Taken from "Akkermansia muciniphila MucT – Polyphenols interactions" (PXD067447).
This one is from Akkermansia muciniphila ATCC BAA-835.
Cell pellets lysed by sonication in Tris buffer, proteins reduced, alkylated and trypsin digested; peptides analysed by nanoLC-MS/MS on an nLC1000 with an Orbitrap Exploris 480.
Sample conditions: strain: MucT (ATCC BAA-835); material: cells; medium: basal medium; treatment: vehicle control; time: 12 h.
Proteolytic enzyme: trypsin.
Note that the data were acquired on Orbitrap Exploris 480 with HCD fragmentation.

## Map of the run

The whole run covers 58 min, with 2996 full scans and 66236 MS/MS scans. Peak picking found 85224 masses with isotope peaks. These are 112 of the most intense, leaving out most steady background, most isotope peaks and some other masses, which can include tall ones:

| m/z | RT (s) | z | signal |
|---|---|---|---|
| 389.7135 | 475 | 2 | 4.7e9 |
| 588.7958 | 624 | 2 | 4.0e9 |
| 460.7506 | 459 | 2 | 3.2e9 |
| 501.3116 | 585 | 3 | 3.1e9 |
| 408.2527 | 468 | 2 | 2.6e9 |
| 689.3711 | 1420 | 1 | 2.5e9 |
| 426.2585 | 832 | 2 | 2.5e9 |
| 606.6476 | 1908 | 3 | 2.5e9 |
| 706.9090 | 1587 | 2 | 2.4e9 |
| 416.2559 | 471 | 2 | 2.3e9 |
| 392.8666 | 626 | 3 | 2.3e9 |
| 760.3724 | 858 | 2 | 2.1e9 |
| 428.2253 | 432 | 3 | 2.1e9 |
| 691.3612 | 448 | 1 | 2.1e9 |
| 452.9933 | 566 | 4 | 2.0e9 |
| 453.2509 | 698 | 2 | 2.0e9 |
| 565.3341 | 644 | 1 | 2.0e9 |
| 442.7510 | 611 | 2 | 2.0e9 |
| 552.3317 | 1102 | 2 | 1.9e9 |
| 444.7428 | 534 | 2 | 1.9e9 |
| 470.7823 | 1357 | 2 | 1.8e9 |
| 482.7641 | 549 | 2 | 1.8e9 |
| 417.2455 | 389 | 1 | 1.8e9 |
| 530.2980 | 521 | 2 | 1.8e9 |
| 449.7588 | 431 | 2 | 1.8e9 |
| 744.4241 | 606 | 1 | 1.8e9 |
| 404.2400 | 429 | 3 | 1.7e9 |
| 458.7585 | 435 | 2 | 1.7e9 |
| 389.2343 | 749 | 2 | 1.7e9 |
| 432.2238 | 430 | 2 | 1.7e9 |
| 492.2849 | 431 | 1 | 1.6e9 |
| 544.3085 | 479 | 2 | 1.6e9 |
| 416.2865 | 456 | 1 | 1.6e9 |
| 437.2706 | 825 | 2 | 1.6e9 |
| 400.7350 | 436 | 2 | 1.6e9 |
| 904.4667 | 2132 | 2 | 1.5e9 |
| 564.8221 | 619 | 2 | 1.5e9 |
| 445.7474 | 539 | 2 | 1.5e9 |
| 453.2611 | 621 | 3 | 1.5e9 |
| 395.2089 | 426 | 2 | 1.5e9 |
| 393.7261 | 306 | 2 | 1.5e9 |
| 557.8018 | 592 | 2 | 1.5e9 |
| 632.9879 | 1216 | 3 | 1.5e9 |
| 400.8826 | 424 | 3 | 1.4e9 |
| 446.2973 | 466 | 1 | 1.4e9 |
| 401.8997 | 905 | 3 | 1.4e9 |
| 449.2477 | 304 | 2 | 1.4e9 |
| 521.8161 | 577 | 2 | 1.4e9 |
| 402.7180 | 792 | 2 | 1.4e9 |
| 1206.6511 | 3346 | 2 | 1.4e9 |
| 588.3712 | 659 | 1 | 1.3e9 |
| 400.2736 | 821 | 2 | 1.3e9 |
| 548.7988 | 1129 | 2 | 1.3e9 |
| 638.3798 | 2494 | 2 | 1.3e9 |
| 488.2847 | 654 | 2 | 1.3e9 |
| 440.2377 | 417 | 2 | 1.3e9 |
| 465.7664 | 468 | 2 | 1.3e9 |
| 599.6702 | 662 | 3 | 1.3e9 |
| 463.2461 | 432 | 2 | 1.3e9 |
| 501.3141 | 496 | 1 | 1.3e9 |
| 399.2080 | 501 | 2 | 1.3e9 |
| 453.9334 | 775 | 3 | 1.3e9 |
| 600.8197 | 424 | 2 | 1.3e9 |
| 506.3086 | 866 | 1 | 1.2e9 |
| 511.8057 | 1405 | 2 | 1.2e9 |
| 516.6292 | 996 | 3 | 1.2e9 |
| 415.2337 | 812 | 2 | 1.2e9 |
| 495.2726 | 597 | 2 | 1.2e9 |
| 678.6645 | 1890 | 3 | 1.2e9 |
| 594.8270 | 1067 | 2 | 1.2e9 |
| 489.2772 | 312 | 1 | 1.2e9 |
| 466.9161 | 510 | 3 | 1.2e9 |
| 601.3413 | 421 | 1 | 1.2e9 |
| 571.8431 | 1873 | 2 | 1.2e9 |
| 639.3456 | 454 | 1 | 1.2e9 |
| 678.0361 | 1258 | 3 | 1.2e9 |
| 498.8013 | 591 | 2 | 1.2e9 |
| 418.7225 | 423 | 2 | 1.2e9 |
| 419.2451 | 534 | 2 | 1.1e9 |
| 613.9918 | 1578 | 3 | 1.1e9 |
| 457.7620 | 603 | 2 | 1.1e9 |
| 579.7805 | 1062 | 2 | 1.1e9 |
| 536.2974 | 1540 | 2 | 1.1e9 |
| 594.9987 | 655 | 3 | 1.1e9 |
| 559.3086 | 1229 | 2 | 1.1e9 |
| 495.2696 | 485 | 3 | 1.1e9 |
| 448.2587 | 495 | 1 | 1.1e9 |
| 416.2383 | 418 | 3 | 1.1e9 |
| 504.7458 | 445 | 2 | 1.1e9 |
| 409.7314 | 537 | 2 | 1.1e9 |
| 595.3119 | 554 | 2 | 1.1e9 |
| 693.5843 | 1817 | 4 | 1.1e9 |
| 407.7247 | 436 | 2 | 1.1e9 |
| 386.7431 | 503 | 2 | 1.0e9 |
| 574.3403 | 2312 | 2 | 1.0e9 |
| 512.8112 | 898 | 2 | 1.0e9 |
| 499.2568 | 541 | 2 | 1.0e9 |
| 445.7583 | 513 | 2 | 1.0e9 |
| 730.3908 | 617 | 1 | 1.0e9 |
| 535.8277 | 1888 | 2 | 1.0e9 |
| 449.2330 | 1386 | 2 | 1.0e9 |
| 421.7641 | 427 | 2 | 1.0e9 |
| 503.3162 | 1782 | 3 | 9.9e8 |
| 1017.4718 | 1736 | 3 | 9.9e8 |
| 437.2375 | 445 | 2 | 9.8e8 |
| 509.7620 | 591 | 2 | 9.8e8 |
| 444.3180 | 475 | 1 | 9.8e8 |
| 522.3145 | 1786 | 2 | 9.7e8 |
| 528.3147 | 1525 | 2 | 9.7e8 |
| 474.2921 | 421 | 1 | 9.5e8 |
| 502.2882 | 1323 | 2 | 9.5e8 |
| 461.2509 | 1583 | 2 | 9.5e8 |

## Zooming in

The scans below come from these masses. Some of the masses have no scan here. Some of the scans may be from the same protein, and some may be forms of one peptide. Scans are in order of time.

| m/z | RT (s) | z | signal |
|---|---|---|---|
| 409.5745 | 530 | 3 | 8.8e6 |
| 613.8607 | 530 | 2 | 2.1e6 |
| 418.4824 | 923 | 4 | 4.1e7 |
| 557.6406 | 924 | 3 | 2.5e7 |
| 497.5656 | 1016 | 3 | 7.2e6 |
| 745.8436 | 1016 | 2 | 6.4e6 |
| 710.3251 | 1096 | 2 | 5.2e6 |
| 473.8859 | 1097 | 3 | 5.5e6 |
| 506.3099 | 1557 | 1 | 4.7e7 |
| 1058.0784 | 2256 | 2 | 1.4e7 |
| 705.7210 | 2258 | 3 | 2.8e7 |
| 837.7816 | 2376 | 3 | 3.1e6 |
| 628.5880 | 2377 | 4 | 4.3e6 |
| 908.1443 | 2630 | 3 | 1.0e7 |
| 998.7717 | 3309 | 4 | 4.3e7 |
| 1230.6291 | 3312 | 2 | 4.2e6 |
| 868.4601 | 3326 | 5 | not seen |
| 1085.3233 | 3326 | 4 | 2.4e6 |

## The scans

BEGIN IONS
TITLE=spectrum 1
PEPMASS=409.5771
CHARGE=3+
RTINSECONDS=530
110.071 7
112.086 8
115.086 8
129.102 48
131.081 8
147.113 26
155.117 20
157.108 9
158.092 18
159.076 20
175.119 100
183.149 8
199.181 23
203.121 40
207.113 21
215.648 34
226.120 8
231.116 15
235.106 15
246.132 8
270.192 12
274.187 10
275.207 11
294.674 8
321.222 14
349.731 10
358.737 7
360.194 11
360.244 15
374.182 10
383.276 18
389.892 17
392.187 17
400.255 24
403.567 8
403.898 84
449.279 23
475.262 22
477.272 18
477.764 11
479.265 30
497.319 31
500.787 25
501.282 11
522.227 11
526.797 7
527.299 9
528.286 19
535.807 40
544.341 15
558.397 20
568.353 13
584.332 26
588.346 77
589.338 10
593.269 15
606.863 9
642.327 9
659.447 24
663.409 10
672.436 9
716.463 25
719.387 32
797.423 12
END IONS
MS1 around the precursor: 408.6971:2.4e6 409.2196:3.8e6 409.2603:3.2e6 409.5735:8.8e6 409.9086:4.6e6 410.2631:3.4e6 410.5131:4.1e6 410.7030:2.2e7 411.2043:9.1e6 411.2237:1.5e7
Peaks accounted for: 175.119 y1, 274.187 y2, 215.648 y3++, 479.265 y8++, 535.807 y9++, 270.192 b2, 383.276 b3, 497.319 b4, 568.353 b5, 797.423 b7, 477.272 b8++, 526.797 b9++, 157.108 y1-H2O, 158.092 y1-NH3, 527.299 y4-H2O, 528.286 y4-NH3, 642.327 y5-NH3, 403.567 precursor-H2O+++, 403.898 precursor-NH3+++, 112.086 imm R-NH3
Top hit: RILNANDRVR
Confidence in the match: very likely
Also possible: -
From: Large ribosomal subunit assembly factor BipA (bipA, B2UQ24)

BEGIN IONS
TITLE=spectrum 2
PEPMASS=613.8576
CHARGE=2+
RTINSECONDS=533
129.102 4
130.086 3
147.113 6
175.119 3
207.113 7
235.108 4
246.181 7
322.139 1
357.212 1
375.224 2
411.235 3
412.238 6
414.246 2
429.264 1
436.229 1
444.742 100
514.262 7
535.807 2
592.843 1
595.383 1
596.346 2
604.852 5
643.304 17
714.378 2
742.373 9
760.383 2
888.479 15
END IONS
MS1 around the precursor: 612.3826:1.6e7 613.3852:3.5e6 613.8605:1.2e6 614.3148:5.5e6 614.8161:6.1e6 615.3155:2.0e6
Peaks accounted for: 175.119 y1, 535.807 y9++, 604.852 precursor-H2O++
Top hit: RILNANDRVR
Confidence in the match: toss-up
Also possible: -
From: Large ribosomal subunit assembly factor BipA (bipA, B2UQ24), if the peptide is right

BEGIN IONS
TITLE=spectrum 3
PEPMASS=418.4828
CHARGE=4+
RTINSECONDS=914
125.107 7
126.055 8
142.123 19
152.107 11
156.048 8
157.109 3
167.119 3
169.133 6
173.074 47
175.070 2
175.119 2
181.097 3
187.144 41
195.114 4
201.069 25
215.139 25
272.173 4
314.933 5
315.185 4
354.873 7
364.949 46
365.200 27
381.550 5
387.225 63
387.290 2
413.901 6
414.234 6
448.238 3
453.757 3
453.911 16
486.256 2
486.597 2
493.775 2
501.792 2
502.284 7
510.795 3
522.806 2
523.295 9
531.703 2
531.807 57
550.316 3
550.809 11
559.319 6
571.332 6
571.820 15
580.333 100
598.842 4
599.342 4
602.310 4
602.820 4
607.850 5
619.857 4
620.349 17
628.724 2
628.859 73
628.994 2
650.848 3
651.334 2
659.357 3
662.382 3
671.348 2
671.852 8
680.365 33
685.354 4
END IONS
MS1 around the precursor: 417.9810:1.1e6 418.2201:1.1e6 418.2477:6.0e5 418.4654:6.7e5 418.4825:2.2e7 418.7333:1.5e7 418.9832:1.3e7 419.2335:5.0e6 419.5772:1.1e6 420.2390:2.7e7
Peaks accounted for: 175.119 y1, 272.173 y2, 662.382 y5, 531.807 y8++, 354.873 y8+++, 580.333 y9++, 387.225 y9+++, 628.859 y10++, 680.365 y11++, 453.911 y11+++, 364.949 y12++++, 215.139 b2, 157.109 y1-H2O, 523.295 y8-NH3++, 571.820 y9-NH3++, 620.349 y10-NH3++, 671.852 y11-NH3++, 187.144 a2, 167.119 int PP-CO, 173.074 int PC-CO, 195.114 int PP, 201.069 int PC, 365.200 y12++++ isotope
Top hit: LTPCPPPFRPHRPR
Confidence in the match: near certain
Also possible: -
From: Uncharacterized protein (Amuc_1456, B2UL05)

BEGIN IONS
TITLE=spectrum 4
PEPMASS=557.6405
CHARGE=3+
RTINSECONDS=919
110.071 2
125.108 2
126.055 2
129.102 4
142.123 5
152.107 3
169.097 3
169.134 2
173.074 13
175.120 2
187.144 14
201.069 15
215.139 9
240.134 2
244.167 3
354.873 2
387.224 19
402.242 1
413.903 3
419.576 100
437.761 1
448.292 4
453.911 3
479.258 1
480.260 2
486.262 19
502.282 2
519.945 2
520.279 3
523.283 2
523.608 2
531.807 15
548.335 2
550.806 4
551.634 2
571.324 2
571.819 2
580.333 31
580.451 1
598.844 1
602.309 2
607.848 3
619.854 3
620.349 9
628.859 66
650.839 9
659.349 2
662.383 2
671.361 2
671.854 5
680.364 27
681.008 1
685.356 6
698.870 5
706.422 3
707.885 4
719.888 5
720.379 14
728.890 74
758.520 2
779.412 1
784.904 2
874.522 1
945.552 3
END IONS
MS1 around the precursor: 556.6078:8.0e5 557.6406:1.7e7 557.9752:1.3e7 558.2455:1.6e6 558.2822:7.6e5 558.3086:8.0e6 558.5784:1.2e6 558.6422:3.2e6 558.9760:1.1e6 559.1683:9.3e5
The same neutral mass as scan 3, in a different charge state and at about the same time. The peaks in common include scan 3's b2, y1, y5, y8++, y9++, y10++, y11++ and y11+++.
Peaks accounted for: 175.120 y1, 662.383 y5, 531.807 y8++, 580.333 y9++, 628.859 y10++, 680.364 y11++, 453.911 y11+++, 728.890 y12++, 486.262 y12+++, 779.412 y13++, 519.945 y13+++, 215.139 b2, 571.819 y9-NH3++, 620.349 y10-NH3++, 671.854 y11-NH3++, 720.379 y12-NH3++, 187.144 a2, 551.634 precursor-H2O+++, 173.074 int PC-CO, 201.069 int PC, 110.071 imm H, 520.279 y13+++ isotope
Top hit: LTPCPPPFRPHRPR
Confidence in the match: near certain
Also possible: -
From: Uncharacterized protein (Amuc_1456, B2UL05)

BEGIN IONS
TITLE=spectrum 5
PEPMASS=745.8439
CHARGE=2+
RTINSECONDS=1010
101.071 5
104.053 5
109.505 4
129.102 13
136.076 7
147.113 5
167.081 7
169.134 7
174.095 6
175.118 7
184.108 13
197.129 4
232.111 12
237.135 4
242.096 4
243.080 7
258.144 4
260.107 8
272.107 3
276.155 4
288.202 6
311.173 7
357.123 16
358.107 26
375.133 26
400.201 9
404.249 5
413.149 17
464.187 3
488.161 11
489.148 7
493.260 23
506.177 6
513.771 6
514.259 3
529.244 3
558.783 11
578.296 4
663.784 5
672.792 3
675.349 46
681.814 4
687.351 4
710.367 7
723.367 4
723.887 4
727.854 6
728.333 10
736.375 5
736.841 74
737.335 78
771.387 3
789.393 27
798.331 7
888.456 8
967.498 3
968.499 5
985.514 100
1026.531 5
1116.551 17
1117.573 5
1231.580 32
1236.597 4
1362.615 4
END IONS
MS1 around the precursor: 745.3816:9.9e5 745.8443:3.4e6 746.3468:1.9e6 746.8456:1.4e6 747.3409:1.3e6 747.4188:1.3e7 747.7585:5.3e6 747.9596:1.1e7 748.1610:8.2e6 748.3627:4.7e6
Peaks accounted for: 147.113 y1, 276.155 y2, 404.249 y3, 578.296 y4, 675.349 y5, 789.393 y6, 888.456 y7, 985.514 y8, 493.260 y8++, 1116.551 y9, 558.783 y9++, 1231.580 y10, 1362.615 y11, 681.814 y11++, 260.107 b2, 375.133 b3, 506.177 b4, 672.792 b11++, 129.102 y1-H2O, 258.144 y2-H2O, 771.387 y6-H2O, 967.498 y8-H2O, 242.096 b2-H2O, 243.080 b2-NH3, 357.123 b3-H2O, 358.107 b3-NH3, 488.161 b4-H2O, 489.148 b4-NH3, 798.331 b7-H2O, 663.784 b11-H2O++, 101.071 a1, 232.111 a2, 736.841 precursor-H2O++, 737.335 precursor-NH3++, 169.134 int PV-CO, 197.129 int PV, 272.107 int PC[Propionamide], 311.173 int PVN, 400.201 int PC[Propionamide]K, 529.244 int PC[Propionamide]KE, 710.367 int PVNPC[Propionamide]K, 104.053 imm M
Top hit: QMDMPVNPC[Propionamide]KEK
Confidence in the match: very likely
Also possible: -
From: Large ribosomal subunit assembly factor BipA (bipA, B2UQ24)

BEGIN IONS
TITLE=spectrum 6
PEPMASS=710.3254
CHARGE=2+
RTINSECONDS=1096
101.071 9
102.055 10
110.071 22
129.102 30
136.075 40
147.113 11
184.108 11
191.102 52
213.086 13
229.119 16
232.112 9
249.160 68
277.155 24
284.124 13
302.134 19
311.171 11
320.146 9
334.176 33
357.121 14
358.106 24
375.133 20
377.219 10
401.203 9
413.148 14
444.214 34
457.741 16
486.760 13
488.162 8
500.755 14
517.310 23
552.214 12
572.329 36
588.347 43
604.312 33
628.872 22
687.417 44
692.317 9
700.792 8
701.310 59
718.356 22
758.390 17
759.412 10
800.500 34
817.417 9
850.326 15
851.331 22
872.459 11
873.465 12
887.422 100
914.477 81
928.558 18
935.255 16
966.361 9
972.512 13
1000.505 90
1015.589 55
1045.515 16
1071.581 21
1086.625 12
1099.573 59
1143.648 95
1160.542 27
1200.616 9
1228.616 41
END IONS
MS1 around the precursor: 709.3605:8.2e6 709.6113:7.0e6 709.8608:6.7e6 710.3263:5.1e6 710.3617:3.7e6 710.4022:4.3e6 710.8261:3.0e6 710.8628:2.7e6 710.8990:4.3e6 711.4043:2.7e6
Compared with scan 5, the neutral mass is about 71.04 Da lighter. Recurring here: scan 5's b3 and y1. Shifted by that mass, divided by the ion's charge: scan 5's y5 to 604.312, y6 to 718.356, y7 to 817.417, y8 to 914.477, y8++ to 457.741.
Peaks accounted for: 147.113 y1, 604.312 y5, 718.356 y6, 817.417 y7, 914.477 y8, 457.741 y8++, 1045.515 y9, 1160.542 y10, 375.133 b3, 129.102 y1-H2O, 357.121 b3-H2O, 358.106 b3-NH3, 488.162 b4-H2O, 101.071 a1, 232.112 a2, 311.171 int PVN, 102.055 imm E
Top hit: QMDMPVNPCKEK
Confidence in the match: near certain
Also possible: -
From: Large ribosomal subunit assembly factor BipA (bipA, B2UQ24)

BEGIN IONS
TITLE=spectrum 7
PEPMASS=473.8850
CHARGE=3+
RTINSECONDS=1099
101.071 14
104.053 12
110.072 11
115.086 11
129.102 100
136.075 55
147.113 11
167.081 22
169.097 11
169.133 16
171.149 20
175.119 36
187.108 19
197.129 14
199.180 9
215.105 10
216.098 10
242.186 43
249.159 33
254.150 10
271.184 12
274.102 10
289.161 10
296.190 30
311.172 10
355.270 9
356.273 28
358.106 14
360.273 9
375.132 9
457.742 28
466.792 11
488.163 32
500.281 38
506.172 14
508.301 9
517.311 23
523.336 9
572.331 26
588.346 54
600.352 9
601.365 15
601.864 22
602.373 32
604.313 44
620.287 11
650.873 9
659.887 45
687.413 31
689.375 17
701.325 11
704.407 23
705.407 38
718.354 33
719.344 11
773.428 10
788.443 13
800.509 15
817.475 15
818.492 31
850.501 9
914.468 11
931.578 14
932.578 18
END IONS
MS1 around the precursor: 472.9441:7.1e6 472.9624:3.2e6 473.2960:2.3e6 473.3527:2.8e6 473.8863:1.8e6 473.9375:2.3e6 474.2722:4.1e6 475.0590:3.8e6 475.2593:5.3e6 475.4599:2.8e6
The same neutral mass as scan 6, at another charge and at about the same time. Shared peaks include scan 6's b3, y1, y5, y6, y8 and y8++.
Peaks accounted for: 147.113 y1, 604.313 y5, 718.354 y6, 914.468 y8, 457.742 y8++, 375.132 b3, 506.172 b4, 129.102 y1-H2O, 701.325 y6-NH3, 358.106 b3-NH3, 488.163 b4-H2O, 101.071 a1, 104.053 imm M
Top hit: QMDMPVNPCKEK
Confidence in the match: very likely
Also possible: -
From: Large ribosomal subunit assembly factor BipA (bipA, B2UQ24)

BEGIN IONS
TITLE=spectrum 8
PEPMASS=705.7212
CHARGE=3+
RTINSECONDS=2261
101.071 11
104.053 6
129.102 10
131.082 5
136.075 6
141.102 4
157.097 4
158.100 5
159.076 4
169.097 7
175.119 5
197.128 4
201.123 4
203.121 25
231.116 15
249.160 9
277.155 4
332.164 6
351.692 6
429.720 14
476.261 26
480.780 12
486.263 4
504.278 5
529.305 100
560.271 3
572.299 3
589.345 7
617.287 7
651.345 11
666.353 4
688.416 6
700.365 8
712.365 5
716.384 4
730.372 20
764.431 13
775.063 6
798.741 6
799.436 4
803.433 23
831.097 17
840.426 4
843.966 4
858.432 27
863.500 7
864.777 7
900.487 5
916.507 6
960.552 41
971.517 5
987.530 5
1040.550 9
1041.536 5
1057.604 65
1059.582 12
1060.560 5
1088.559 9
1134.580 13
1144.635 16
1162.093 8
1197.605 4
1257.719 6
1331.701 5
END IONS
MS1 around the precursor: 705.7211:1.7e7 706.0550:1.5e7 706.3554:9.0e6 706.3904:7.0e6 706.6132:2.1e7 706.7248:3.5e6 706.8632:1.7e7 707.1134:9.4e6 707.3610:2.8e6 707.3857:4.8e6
Peaks accounted for: 175.119 y1, 504.278 y4, 651.345 y5, 764.431 y6, 863.500 y7, 960.552 y8, 480.780 y8++, 1057.604 y9, 529.305 y9++, 1144.635 y10, 1257.719 y11, 159.076 b2, 560.271 b6, 617.287 b7, 730.372 b8, 858.432 b9, 429.720 b9++, 971.517 b10, 486.263 b10++, 712.365 b8-H2O, 840.426 b9-H2O, 131.082 a2, 197.128 int PV, 201.123 int LS, 101.071 imm Q
Top hit: SATKGDGIQLSPPVIFSLER
Confidence in the match: near certain
Also possible: -
From: Large ribosomal subunit assembly factor BipA (bipA, B2UQ24)

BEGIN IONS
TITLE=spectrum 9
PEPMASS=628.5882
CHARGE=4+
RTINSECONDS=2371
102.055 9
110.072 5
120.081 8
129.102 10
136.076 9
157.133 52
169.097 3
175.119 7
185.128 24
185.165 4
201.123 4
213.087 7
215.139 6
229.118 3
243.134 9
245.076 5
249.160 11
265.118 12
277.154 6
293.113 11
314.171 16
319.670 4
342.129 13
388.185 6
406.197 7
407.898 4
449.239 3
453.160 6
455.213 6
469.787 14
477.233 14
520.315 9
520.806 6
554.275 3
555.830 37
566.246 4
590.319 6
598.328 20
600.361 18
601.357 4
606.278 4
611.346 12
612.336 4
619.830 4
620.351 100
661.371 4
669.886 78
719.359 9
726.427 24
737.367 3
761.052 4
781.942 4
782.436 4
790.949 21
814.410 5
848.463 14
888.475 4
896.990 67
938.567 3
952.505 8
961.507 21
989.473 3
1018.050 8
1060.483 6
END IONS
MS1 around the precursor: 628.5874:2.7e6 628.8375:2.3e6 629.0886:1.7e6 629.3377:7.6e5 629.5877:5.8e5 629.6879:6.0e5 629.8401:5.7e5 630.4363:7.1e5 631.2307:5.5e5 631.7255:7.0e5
Peaks accounted for: 175.119 y1, 938.567 y7, 469.787 y7++, 520.315 y8++, 555.830 y9++, 620.351 y10++, 669.886 y11++, 726.427 y12++, 790.949 y13++, 848.463 y14++, 896.990 y15++, 598.328 y15+++, 961.507 y16++, 1018.050 y17++, 185.128 b2, 314.171 b3, 477.233 b4, 590.319 b5, 719.359 b6, 1060.483 b9, 611.346 y10-H2O++, 661.371 y11-NH3++, 781.942 y13-H2O++, 782.436 y13-NH3++, 888.475 y15-NH3++, 952.505 y16-H2O++, 157.133 a2, 449.239 a4, 201.123 int VE-CO, 213.087 int PD, 215.139 int IE-CO, 229.118 int VE, 243.134 int IE, 245.076 int DE, 249.160 int YI-CO, 265.118 int EY-CO, 277.154 int YI, 293.113 int EY, 342.129 int EPD, 388.185 int IEY-H2O, 406.197 int IEY, 455.213 int IEPD, 102.055 imm E, 110.072 imm H, 120.081 imm F, 136.076 imm Y
Top hit: AIEYIEPDELVEATPHFIRLR
Confidence in the match: near certain
Also possible: -
From: Large ribosomal subunit assembly factor BipA (bipA, B2UQ24)

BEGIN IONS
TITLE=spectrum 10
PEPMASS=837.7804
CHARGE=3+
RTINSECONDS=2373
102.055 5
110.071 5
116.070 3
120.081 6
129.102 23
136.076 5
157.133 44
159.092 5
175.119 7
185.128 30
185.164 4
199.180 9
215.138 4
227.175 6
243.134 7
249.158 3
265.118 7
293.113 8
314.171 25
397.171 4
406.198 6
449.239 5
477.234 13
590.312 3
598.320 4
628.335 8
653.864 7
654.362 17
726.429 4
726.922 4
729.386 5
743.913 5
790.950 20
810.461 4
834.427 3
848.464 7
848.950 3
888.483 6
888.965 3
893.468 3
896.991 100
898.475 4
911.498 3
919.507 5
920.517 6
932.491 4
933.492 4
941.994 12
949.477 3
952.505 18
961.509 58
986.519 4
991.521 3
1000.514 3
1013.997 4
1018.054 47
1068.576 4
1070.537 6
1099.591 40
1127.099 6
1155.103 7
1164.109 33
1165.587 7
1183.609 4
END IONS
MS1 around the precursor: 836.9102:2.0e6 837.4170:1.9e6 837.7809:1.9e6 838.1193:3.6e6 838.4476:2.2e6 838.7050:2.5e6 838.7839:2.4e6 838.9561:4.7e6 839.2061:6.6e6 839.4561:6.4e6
The same neutral mass as scan 9, in a different charge state and at about the same time. Recurring here: scan 9's b4, y1, y12++, y13++, y14++, y15++, y16++ and y17++.
Peaks accounted for: 175.119 y1, 726.429 y12++, 790.950 y13++, 848.464 y14++, 896.991 y15++, 961.509 y16++, 1018.054 y17++, 1099.591 y18++, 1164.109 y19++, 185.128 b2, 314.171 b3, 477.234 b4, 888.483 y15-NH3++, 952.505 y16-H2O++, 1155.103 y19-H2O++, 157.133 a2, 449.239 a4, 215.138 int IE-CO, 243.134 int IE, 265.118 int EY-CO, 293.113 int EY, 406.198 int IEY, 102.055 imm E, 110.071 imm H, 120.081 imm F, 136.076 imm Y
Top hit: AIEYIEPDELVEATPHFIRLR
Confidence in the match: very likely
Also possible: -
From: Large ribosomal subunit assembly factor BipA (bipA, B2UQ24)

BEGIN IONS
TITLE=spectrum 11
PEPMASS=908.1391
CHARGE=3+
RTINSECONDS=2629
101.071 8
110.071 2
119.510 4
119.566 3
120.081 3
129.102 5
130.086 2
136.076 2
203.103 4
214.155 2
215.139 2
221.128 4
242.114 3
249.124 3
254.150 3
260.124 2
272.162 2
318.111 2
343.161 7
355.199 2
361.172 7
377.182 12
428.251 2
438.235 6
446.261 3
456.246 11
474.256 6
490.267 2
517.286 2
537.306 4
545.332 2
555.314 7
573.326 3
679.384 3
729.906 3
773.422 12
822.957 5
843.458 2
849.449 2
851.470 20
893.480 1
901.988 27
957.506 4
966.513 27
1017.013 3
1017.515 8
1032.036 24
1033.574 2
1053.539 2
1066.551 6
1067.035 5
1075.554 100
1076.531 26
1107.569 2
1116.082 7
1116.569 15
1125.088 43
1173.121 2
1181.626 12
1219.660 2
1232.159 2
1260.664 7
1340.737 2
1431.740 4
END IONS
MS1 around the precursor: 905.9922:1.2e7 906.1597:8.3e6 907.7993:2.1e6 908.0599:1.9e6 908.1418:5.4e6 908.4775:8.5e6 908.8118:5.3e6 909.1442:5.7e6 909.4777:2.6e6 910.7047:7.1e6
Peaks accounted for: 517.286 y4, 679.384 y12++, 729.906 y13++, 773.422 y14++, 822.957 y15++, 851.470 y16++, 901.988 y17++, 966.513 y18++, 1032.036 y19++, 1075.554 y20++, 1125.088 y21++, 1181.626 y22++, 1232.159 y23++, 1260.664 y24++, 203.103 b2, 260.124 b3, 361.172 b4, 474.256 b5, 573.326 b6, 1340.737 y12-NH3, 893.480 y17-NH3++, 957.506 y18-H2O++, 1066.551 y20-H2O++, 1067.035 y20-NH3++, 1116.082 y21-H2O++, 1116.569 y21-NH3++, 1173.121 y22-NH3++, 242.114 b3-H2O, 343.161 b4-H2O, 456.246 b5-H2O, 555.314 b6-H2O, 446.261 a5, 545.332 a6, 215.139 int TL, 254.150 int GTL-H2O, 272.162 int GTL, 120.081 imm F
Top hit: TTGTLVSMETGVSTPFALVALEERGR
Confidence in the match: near certain
Also possible: -
From: Large ribosomal subunit assembly factor BipA (bipA, B2UQ24)

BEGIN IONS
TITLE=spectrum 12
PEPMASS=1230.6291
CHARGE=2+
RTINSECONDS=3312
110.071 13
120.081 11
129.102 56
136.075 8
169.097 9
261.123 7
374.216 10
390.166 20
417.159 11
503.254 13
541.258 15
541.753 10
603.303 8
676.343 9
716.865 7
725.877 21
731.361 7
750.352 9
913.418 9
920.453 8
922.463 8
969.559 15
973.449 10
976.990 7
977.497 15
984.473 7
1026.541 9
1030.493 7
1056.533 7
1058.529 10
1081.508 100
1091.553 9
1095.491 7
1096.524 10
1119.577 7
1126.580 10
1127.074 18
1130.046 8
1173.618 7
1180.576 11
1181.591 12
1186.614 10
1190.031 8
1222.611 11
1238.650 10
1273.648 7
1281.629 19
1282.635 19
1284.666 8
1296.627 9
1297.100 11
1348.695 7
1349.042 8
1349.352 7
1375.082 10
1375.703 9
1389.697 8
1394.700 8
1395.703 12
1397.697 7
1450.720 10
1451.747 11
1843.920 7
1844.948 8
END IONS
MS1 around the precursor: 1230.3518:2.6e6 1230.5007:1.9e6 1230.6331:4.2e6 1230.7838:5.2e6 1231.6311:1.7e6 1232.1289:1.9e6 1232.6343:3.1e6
Peaks accounted for: none made
Top hit: no reliable match

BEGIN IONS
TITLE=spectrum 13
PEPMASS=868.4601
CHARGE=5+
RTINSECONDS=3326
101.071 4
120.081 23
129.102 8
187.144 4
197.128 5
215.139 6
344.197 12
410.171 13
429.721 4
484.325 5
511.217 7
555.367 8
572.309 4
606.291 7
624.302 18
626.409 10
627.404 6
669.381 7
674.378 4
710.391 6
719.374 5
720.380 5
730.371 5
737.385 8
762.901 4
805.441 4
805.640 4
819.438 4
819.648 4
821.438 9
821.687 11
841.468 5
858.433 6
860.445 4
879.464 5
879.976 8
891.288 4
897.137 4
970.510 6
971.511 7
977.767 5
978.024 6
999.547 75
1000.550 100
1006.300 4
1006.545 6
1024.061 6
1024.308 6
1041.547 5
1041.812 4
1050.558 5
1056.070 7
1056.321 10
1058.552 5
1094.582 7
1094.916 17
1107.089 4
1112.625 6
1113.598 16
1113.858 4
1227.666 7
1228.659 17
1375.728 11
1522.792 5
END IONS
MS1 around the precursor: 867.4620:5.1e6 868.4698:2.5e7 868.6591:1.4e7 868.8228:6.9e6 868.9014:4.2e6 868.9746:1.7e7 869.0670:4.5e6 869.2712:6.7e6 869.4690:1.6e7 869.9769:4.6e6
Relative to scan 8, the neutral mass is about 2223.12 Da heavier. Recurring here: that scan's b8, b9, b9++ and b10.
Peaks accounted for: 669.381 y5, 841.468 y7, 970.510 y8, 730.371 b8, 858.433 b9, 429.721 b9++, 971.511 b10, 1058.552 b11, 101.071 imm Q, 120.081 imm F
Top hit: SATKGDGIQLSPPVIFSLERAIEYIEPDELVEATPHFIR
Confidence in the match: toss-up
Also possible: -
From: Large ribosomal subunit assembly factor BipA (bipA, B2UQ24), if the peptide is right
Probable co-eluting peptide: ITFFDIPLDLDSIAR (2+, m/z 868.47): 215.139 b2, 624.302 b5, 737.385 b6, 999.547 y9, 1112.625 y10

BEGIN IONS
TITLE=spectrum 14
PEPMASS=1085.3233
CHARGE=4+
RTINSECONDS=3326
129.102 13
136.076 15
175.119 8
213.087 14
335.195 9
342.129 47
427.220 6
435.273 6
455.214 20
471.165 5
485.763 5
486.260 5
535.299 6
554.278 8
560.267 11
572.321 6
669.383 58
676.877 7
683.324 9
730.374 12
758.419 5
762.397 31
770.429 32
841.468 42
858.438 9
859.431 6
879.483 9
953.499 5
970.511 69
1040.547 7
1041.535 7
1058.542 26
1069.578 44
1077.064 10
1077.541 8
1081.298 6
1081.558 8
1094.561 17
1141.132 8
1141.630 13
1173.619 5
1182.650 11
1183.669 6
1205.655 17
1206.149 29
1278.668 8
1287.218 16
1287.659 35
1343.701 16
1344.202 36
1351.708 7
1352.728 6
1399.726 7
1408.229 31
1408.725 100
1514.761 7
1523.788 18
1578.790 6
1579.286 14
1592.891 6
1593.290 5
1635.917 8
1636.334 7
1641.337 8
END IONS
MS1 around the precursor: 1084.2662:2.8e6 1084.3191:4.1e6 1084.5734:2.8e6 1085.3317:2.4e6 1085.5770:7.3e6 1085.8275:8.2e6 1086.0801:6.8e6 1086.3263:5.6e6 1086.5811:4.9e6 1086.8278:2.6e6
Relative to scan 8, the neutral mass is about 2223.12 Da heavier. Shared peaks include that scan's b6, b8, b9, b10++ and y1.
Peaks accounted for: 175.119 y1, 435.273 y3, 572.321 y4, 669.383 y5, 335.195 y5++, 770.429 y6, 841.468 y7, 970.511 y8, 485.763 y8++, 1069.578 y9, 535.299 y9++, 1182.650 y10, 1523.788 y13, 762.397 y13++, 560.267 b6, 730.374 b8, 858.438 b9, 486.260 b10++, 1058.542 b11, 1351.708 b14, 1141.132 b22++, 1205.655 b23++, 1408.229 b26++, 1578.790 b29++, 1408.725 y12-H2O, 1077.064 y18-H2O++, 1077.541 y18-NH3++, 953.499 b10-H2O, 1040.547 b11-H2O, 1041.535 b11-NH3, 1278.668 b24-NH3++, 1399.726 b26-NH3++, 213.087 int PD, 342.129 int EPD, 455.214 int IEPD, 554.278 int PDELV, 683.324 int PDELVE, 136.076 imm Y, 1141.630 b22++ isotope, 1206.149 b23++ isotope, 1579.286 b29++ isotope
Top hit: SATKGDGIQLSPPVIFSLERAIEYIEPDELVEATPHFIR
Confidence in the match: near certain
Also possible: -
From: Large ribosomal subunit assembly factor BipA (bipA, B2UQ24)

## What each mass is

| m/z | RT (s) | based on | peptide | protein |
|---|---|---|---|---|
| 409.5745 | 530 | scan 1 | RILNANDRVR | bipA |
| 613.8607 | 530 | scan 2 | RILNANDRVR (uncertain) | bipA, if the peptide is right |
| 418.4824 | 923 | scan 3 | LTPCPPPFRPHRPR | Uncharacterized protein (B2UL05) |
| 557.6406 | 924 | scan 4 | LTPCPPPFRPHRPR | Uncharacterized protein (B2UL05) |
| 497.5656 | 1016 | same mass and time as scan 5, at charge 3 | QMDMPVNPC[Propionamide]KEK | bipA |
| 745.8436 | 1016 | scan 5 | QMDMPVNPC[Propionamide]KEK | bipA |
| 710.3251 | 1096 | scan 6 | QMDMPVNPCKEK | bipA |
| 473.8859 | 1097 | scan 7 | QMDMPVNPCKEK | bipA |
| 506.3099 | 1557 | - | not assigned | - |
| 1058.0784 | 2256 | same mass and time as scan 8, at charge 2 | SATKGDGIQLSPPVIFSLER | bipA |
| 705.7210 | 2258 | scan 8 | SATKGDGIQLSPPVIFSLER | bipA |
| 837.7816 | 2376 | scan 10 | AIEYIEPDELVEATPHFIRLR | bipA |
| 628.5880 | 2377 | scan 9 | AIEYIEPDELVEATPHFIRLR | bipA |
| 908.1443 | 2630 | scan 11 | TTGTLVSMETGVSTPFALVALEERGR | bipA |
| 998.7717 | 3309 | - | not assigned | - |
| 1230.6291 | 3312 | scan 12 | not assigned | - |
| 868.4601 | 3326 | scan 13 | SATKGDGIQLSPPVIFSLERAIEYIEPDELVEATPHFIR (uncertain) | bipA, if the peptide is right |
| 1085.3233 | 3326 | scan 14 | SATKGDGIQLSPPVIFSLERAIEYIEPDELVEATPHFIR | bipA |

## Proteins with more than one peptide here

- Scans 1, 5, 6, 7, 8, 9, 10, 11 and 14: 6 peptides of Large ribosomal subunit assembly factor BipA (bipA, B2UQ24). These scans cover residues 489-514, 535-546, 553-593 and 595-604 of its 611 residues. Scans 2 and 13 may belong here too.